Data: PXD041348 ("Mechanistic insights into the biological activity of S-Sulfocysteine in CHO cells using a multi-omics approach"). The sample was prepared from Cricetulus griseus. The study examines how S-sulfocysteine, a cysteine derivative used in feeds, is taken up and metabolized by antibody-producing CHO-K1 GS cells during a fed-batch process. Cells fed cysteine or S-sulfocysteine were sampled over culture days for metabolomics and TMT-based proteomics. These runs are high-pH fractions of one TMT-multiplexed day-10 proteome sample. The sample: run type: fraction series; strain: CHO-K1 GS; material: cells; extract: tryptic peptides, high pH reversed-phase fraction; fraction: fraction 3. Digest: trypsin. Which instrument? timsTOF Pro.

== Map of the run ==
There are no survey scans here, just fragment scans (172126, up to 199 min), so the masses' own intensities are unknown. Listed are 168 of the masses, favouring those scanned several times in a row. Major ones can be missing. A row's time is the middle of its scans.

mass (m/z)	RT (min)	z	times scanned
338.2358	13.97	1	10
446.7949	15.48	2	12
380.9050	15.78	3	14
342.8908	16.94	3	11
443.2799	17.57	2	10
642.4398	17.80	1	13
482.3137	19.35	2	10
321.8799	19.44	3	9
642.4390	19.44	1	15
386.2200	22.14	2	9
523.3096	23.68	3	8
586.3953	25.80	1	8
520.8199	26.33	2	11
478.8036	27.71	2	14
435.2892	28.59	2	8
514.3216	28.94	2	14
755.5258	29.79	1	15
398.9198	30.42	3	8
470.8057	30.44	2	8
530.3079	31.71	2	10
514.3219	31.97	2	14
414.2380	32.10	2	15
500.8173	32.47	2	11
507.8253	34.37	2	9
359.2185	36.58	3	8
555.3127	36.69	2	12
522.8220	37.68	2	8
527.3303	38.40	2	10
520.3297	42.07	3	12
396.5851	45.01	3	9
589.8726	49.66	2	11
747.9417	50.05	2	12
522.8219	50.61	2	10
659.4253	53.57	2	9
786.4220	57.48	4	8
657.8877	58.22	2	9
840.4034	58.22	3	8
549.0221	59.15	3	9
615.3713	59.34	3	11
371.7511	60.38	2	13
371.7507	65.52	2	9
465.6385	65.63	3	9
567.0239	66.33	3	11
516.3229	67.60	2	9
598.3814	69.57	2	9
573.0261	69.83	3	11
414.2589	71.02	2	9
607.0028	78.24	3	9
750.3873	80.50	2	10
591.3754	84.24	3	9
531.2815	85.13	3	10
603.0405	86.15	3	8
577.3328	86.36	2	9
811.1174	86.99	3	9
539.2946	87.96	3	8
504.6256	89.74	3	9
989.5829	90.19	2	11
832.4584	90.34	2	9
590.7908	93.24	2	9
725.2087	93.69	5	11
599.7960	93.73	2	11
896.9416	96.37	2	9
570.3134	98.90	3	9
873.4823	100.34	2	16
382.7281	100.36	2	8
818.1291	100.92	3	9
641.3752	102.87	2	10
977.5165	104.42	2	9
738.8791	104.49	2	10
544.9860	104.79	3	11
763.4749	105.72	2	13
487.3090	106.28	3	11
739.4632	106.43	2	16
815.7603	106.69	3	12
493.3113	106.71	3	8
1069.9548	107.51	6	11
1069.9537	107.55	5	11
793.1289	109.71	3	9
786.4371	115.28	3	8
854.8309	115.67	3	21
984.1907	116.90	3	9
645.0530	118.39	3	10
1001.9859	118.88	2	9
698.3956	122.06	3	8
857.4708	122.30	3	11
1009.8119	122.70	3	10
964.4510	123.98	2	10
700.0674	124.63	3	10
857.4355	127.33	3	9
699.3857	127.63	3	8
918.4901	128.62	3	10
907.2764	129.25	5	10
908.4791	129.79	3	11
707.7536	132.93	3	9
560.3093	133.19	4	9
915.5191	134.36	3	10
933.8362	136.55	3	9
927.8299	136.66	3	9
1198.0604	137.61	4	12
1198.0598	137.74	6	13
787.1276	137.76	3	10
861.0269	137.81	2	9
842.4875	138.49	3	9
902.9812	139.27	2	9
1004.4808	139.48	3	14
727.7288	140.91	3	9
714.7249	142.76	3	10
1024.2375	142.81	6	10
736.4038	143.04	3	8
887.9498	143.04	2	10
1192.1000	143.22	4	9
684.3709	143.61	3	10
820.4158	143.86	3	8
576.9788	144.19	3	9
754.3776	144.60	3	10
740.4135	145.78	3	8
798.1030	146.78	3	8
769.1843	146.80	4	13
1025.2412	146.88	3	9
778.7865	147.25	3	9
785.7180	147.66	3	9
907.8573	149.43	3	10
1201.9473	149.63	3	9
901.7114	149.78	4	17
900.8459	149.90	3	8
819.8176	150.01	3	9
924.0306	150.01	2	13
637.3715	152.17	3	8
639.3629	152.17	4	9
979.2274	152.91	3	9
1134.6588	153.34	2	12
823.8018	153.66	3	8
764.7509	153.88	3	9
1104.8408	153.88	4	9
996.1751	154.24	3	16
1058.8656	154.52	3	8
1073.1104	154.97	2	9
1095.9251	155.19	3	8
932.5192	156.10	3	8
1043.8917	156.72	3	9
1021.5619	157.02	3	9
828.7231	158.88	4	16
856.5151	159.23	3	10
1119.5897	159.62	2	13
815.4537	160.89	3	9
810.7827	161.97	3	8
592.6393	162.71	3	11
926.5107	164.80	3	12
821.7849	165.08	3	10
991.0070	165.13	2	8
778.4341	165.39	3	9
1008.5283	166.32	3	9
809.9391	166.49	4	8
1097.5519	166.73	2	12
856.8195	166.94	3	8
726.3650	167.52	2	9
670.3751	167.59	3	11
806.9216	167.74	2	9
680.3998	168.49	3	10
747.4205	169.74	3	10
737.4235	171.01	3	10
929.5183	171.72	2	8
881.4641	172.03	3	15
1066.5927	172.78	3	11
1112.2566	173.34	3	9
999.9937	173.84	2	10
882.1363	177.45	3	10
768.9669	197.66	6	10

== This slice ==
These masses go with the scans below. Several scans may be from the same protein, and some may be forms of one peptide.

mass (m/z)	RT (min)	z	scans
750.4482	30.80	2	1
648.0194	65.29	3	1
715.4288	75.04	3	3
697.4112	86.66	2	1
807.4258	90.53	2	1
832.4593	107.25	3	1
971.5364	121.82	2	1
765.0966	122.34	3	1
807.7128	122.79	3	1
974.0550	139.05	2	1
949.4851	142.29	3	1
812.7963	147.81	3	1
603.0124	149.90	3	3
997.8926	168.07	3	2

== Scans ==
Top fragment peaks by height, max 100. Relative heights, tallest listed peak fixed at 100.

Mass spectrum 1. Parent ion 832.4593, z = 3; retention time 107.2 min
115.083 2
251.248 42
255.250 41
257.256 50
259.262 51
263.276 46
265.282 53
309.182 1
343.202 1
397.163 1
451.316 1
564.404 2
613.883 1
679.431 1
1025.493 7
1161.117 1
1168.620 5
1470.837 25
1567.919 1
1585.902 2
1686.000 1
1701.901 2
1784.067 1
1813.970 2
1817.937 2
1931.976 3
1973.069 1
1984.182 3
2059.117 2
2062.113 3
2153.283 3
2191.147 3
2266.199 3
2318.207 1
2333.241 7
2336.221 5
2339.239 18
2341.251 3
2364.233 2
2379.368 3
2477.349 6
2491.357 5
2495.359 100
Suggested sequence: (+304.21)-MSTANTDPFK(+304.21)DDLK(+304.21)
Estimated probability: 0.90
Alternative assignments: none
Marked peaks:
451.316  y1
564.404  y2
679.431  y3
613.883  y5++
1585.902  y8
1973.069  y12
1025.493  b7
1701.901  b10
1931.976  b12
1567.919  y8-H2O
2495.359  precursor

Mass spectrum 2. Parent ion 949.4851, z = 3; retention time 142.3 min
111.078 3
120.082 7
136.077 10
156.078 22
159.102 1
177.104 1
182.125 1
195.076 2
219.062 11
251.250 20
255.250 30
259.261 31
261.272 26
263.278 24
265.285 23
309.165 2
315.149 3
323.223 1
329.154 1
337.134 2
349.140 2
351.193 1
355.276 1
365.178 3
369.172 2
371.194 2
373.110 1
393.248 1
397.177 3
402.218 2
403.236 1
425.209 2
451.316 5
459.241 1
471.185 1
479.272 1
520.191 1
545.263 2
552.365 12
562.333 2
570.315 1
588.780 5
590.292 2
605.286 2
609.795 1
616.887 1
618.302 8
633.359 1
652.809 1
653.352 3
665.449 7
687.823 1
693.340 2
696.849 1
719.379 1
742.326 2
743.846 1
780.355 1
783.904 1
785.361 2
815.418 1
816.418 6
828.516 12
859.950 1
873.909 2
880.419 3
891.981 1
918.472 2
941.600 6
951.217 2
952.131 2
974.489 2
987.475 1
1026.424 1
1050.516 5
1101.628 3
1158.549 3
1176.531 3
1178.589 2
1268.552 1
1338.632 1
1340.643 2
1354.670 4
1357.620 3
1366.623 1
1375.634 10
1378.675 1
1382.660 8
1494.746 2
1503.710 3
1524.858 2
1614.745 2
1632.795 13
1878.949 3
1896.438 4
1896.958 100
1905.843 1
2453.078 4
Suggested sequence: (+304.21)-SFNYTGDSQAQELC(+57.02)LYLTK(+304.21)
Estimated probability: 0.99
Alternative assignments: none
Marked peaks:
451.316  y1
552.365  y2
665.449  y3
828.516  y4
941.600  y5
1101.628  y6
653.352  b3
816.418  b4
974.489  b6
1176.531  b8
1375.634  b10
1503.710  b11
1905.843  b14
1524.858  y10-H2O
1158.549  b8-H2O
1357.620  b10-H2O
1614.745  b12-H2O
120.082  F immonium
136.077  Y immonium

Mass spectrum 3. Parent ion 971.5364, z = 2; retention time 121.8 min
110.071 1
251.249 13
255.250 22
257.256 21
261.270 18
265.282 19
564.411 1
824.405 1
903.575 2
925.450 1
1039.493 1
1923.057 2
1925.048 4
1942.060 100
Suggested sequence: (+304.21)-DC(+57.02)MLTNPELLK(+304.21)
Estimated probability: 0.90
Alternative assignments: none
Marked peaks:
564.411  y2
903.575  y5
824.405  b4
925.450  b5
1039.493  b6

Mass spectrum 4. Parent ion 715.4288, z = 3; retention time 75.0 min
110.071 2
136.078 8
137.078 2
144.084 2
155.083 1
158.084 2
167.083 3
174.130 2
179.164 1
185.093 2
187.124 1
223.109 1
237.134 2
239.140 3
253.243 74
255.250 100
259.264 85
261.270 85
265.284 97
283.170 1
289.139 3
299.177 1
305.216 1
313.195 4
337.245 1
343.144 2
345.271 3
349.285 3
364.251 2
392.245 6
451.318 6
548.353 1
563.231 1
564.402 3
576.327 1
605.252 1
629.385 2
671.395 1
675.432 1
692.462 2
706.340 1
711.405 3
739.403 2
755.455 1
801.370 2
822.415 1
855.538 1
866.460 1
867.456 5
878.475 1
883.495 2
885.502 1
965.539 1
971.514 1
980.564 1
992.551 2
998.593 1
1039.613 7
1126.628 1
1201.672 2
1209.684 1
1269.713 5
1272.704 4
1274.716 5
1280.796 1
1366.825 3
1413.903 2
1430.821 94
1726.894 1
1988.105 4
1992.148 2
Suggested sequence: no confident match

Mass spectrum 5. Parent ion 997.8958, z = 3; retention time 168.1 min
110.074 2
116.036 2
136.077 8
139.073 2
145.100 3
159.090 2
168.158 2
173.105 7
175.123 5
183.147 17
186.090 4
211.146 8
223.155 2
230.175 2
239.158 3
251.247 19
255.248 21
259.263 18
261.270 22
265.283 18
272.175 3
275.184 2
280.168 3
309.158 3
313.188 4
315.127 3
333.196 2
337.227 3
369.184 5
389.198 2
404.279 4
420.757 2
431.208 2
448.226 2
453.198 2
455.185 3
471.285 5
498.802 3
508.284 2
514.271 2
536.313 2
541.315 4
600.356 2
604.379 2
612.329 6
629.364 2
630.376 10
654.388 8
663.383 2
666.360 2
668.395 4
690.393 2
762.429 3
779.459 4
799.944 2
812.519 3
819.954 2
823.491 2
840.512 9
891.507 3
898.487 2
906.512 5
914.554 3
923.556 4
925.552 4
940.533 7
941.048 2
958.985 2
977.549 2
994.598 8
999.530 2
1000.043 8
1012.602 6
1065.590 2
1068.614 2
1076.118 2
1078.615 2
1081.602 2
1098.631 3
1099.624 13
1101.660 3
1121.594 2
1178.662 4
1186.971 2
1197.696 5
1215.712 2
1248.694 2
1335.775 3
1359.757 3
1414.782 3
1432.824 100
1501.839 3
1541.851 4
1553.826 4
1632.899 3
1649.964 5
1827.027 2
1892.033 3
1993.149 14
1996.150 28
Suggested sequence: (+304.21)-VPEPLTASPLSYPPLEATGLPSVVPR
Estimated probability: 0.90
Alternative assignments: none
Marked peaks:
272.175  y2
654.388  y6
925.552  y9
498.802  y10++
1335.775  y13
668.395  y13++
1432.824  y14
898.487  y17++
404.279  b1
630.376  b3
840.512  b5
1012.602  b7
1099.624  b8
1414.782  y14-H2O
923.556  b6-H2O
994.598  b7-H2O
1081.602  b8-H2O
1178.662  b9-H2O
1541.851  b12-H2O
812.519  a5
136.077  Y immonium

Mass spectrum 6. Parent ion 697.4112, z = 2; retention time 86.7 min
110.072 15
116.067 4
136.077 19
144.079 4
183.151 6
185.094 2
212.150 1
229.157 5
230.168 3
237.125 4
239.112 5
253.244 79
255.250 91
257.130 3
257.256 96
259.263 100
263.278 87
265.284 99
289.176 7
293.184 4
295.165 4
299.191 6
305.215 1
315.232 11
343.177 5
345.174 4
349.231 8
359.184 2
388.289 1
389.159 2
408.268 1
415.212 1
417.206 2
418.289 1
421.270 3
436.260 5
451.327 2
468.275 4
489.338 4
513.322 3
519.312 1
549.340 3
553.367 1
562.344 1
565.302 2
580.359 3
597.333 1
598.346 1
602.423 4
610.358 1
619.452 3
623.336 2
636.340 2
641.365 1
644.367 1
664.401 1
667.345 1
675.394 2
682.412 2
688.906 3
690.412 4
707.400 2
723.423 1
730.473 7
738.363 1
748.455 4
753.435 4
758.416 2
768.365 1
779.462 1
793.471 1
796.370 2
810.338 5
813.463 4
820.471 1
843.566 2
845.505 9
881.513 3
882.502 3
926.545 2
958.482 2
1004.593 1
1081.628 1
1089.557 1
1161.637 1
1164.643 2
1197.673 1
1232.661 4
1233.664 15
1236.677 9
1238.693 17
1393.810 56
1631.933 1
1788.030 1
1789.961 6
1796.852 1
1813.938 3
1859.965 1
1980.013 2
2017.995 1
Suggested sequence: (+304.21)-YITAQPLAGR
Estimated probability: 0.90
Alternative assignments: none
Marked peaks:
513.322  y5
641.365  y6
813.463  y8
926.545  y9
468.275  b1
682.412  b3
753.435  b4
881.513  b5
664.401  b3-H2O
553.367  a2
688.906  precursor-NH3++
1393.810  precursor
136.077  Y immonium
305.215  whole tag

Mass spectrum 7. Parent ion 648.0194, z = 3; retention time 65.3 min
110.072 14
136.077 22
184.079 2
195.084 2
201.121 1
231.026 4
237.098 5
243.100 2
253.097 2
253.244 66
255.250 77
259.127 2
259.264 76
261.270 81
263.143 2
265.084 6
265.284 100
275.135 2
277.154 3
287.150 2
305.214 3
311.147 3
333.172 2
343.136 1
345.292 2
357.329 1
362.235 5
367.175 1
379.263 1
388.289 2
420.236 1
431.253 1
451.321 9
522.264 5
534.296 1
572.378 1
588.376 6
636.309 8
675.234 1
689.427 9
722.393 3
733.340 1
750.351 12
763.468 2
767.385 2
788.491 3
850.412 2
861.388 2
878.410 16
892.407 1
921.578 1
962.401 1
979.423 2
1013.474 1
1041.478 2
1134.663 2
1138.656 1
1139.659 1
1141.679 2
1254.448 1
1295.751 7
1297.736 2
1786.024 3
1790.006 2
Suggested sequence: (+304.21)-GC(+57.02)NNQYLVTHK(+304.21)
Estimated probability: 0.99
Alternative assignments: none
Marked peaks:
451.321  y1
588.376  y2
689.427  y3
788.491  y4
362.235  b1
522.264  b2
636.309  b3
750.351  b4
878.410  b5
1041.478  b6
861.388  b5-NH3
850.412  a5
1013.474  a6
110.072  H immonium
136.077  Y immonium
305.214  whole tag

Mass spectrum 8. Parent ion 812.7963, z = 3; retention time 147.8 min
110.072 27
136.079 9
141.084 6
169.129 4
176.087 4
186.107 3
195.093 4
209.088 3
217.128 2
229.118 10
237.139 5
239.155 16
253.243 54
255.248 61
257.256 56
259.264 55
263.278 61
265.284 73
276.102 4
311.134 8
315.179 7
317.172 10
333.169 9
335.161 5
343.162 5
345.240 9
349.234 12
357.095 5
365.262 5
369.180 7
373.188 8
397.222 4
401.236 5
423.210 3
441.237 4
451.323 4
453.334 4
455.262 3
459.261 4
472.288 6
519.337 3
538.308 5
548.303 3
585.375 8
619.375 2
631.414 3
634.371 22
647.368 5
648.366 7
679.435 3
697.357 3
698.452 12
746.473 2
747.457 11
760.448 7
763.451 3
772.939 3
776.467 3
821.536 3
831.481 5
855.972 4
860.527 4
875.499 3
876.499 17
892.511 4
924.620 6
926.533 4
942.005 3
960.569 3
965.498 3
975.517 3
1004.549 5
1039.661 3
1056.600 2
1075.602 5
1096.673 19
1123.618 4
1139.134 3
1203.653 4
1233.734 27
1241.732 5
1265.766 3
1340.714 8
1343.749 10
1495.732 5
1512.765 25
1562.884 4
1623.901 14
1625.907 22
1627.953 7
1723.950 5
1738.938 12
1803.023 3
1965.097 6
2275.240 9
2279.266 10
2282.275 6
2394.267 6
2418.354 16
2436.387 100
Suggested sequence: (+304.21)-TLDLEQAQHGDLLLLPSLR
Estimated probability: 0.99
Alternative assignments: none
Marked peaks:
472.288  y4
585.375  y5
698.452  y6
924.620  y8
1039.661  y9
1096.673  y10
1233.734  y11
1803.023  y16
519.337  b2
634.371  b3
747.457  b4
876.499  b5
1004.549  b6
1075.602  b7
1203.653  b8
1340.714  b9
1512.765  b11
1738.938  b13
1965.097  b15
455.262  y4-NH3
1495.732  b11-NH3
2436.387  precursor
110.072  H immonium

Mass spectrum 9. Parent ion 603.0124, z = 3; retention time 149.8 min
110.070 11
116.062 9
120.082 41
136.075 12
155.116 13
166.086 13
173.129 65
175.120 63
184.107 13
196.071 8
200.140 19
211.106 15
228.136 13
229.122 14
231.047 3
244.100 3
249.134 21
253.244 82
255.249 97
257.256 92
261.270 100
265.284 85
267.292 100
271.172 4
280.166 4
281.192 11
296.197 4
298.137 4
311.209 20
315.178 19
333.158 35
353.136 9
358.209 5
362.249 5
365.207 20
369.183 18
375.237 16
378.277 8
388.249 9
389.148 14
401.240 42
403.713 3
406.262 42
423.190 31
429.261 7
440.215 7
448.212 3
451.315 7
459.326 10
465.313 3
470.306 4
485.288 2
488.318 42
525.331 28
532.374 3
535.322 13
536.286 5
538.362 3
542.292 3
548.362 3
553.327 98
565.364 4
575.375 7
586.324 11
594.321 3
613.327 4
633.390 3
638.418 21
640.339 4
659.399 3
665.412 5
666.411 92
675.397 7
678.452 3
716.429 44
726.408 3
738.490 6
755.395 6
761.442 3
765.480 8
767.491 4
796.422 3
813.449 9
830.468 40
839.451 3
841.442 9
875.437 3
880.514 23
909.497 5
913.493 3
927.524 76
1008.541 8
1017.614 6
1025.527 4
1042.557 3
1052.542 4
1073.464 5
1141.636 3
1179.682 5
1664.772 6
Suggested sequence: (+304.21)-TFLVDPNLDLSIR
Estimated probability: 0.99
Alternative assignments: none
Marked peaks:
175.120  y1
375.237  y3
488.318  y4
716.429  y6
830.468  y7
927.524  y8
1042.557  y9
1141.636  y10
406.262  b1
553.327  b2
666.411  b3
765.480  b4
880.514  b5
271.172  y2-NH3
358.209  y3-NH3
470.306  y4-H2O
586.324  y5-NH3
813.449  y7-NH3
1025.527  y9-NH3
535.322  b2-H2O
525.331  a2
638.418  a3
440.215  DPNL internal
120.082  F immonium

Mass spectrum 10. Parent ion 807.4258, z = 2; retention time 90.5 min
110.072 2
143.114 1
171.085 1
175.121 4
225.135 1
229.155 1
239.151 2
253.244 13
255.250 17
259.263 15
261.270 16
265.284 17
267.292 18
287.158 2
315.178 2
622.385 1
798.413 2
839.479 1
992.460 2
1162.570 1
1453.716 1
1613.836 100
Suggested sequence: (+304.21)-FAVGTSGLGSEER
Estimated probability: 0.90
Alternative assignments: none
Marked peaks:
175.121  y1
992.460  y10
1162.570  y12
622.385  b3
798.413  precursor-H2O++
1613.836  precursor

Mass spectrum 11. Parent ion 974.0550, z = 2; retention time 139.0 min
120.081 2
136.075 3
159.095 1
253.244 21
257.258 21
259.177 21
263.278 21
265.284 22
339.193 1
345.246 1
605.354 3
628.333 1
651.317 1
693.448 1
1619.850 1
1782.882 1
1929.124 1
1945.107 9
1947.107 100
Suggested sequence: (+304.21)-AASAPYFEILEK(+304.21)
Estimated probability: 0.60
Alternative assignments: none
Marked peaks:
693.448  y3
605.354  b4
1947.107  precursor
120.081  F immonium
136.075  Y immonium

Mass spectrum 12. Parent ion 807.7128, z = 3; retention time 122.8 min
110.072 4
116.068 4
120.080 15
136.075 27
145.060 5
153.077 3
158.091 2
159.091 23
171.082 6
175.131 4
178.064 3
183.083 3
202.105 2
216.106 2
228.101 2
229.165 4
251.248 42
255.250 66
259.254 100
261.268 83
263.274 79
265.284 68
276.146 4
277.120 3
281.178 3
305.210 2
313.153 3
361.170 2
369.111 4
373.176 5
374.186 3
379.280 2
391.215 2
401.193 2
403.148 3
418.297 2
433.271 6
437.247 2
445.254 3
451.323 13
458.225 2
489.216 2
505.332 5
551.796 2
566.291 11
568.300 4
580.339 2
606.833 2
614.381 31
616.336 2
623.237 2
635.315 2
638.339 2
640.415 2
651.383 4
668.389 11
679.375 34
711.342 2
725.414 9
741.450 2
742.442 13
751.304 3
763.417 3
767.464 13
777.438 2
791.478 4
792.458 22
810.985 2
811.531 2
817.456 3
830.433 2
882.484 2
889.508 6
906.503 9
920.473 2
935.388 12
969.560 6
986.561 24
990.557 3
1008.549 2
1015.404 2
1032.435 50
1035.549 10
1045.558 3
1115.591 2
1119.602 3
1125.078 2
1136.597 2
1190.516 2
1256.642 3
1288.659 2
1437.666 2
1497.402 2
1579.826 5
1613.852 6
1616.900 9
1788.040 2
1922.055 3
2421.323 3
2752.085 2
Suggested sequence: (+304.21)-LSYVYDWSAPPSQC(+57.02)C(+57.02)QR
Estimated probability: 0.99
Alternative assignments: none
Marked peaks:
623.237  y4
751.304  y5
935.388  y7
1032.435  y8
1190.516  y10
418.297  b1
505.332  b2
668.389  b3
767.464  b4
1045.558  b6
158.091  y1-NH3
1015.404  y8-NH3
136.075  Y immonium
159.091  W immonium
Likely interfering peptide: (+304.21)-TC(+57.02)LLNETGDEPFQYK(+304.21) (3+, m/z 808.42): y1 451.323, b2 566.291, y2 614.381, b3 679.375, y3 742.442, b4 792.458, y4 889.508, b5 906.503, y5 986.561, b6 1035.549, b7 1136.597

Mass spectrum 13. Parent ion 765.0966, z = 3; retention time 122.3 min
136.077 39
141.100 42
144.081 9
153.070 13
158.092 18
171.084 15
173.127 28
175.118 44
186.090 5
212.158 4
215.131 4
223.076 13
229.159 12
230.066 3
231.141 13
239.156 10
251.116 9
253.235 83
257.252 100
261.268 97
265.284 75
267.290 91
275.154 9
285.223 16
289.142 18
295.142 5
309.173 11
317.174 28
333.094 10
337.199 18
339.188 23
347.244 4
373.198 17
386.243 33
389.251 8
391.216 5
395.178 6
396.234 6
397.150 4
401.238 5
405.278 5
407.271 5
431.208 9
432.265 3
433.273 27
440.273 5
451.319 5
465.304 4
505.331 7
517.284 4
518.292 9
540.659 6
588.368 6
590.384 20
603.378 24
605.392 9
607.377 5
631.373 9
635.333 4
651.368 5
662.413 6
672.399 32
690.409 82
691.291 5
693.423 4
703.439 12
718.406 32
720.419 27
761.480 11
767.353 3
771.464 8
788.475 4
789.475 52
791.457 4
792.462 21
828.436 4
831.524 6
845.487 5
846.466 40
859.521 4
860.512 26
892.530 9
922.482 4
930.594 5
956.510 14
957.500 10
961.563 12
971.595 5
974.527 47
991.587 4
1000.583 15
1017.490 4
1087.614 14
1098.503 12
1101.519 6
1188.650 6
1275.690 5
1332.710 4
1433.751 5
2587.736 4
Suggested sequence: (+304.21)-QLGSVATGSTLQQSLELTR
Estimated probability: 0.99
Alternative assignments: none
Marked peaks:
175.118  y1
389.251  y3
518.292  y4
631.373  y5
718.406  y6
846.466  y7
974.527  y8
1087.614  y9
1188.650  y10
1275.690  y11
1332.710  y12
1433.751  y13
433.273  b1
603.378  b3
690.409  b4
789.475  b5
860.512  b6
961.563  b7
158.092  y1-NH3
956.510  y8-H2O
957.500  y8-NH3
922.482  y18-NH3++
672.399  b4-H2O
771.464  b5-H2O
1000.583  b8-H2O
405.278  a1
662.413  a4
761.480  a5

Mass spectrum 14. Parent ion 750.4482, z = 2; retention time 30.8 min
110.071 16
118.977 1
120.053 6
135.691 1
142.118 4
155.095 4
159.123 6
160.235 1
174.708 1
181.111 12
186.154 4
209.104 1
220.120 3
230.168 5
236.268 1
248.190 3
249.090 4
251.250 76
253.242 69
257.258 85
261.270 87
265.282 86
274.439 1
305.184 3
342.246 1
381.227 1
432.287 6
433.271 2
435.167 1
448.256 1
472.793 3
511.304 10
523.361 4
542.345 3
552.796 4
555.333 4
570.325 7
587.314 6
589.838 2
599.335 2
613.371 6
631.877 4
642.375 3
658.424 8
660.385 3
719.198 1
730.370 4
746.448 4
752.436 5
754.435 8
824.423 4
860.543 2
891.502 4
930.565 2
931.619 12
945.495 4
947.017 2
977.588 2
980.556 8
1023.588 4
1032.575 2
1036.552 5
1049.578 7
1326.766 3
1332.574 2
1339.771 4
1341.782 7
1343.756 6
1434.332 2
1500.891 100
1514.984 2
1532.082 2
Suggested sequence: (+304.21)-QHALHSAK(+304.21)
Estimated probability: 0.40
Alternative assignments: none
Marked peaks:
746.448  y4
930.565  y6
433.271  b1
570.325  b2
891.502  b5
1049.578  b7
542.345  a2
613.371  a3
110.071  H immonium

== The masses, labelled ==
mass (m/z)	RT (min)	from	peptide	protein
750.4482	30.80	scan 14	(+304.21)-QHALHSAK(+304.21) (only a guess)	Tubgcp2, if the peptide is right
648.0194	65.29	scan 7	(+304.21)-GC(+57.02)NNQYLVTHK(+304.21)	B3galt6
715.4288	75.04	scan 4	not assigned	-
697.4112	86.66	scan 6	(+304.21)-YITAQPLAGR	Tubgcp2
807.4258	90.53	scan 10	(+304.21)-FAVGTSGLGSEER	B3galt6
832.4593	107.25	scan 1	(+304.21)-MSTANTDPFK(+304.21)DDLK(+304.21)	Tubgcp2
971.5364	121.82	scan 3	(+304.21)-DC(+57.02)MLTNPELLK(+304.21)	Tubgcp2
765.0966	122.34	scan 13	(+304.21)-QLGSVATGSTLQQSLELTR	Tubgcp2
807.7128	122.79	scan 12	(+304.21)-LSYVYDWSAPPSQC(+57.02)C(+57.02)QR	B3galt6
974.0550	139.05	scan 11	(+304.21)-AASAPYFEILEK(+304.21) (uncertain)	Tubgcp2, if the peptide is right
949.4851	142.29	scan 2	(+304.21)-SFNYTGDSQAQELC(+57.02)LYLTK(+304.21)	Tubgcp2
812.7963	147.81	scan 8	(+304.21)-TLDLEQAQHGDLLLLPSLR	B3galt6
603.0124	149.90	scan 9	(+304.21)-TFLVDPNLDLSIR	Tubgcp2
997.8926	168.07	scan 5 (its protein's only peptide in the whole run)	(+304.21)-VPEPLTASPLSYPPLEATGLPSVVPR	Vps37b (rests on one peptide)

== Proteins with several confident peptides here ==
- Scans 1, 2, 3, 6, 9 and 13: 6 peptides of Gamma-tubulin complex component (Tubgcp2, A0A8C2LCP4). These scans cover residues 140-158, 232-241, 245-257, 363-381, 561-574 and 736-746 of its 905 residues. Scans 11 and 14 may belong here too.
- Scans 7, 8, 10 and 12: 4 peptides of Hexosyltransferase (B3galt6, G3I413). These scans cover residues 90-102, 104-122, 266-276 and 304-320 of its 325 residues.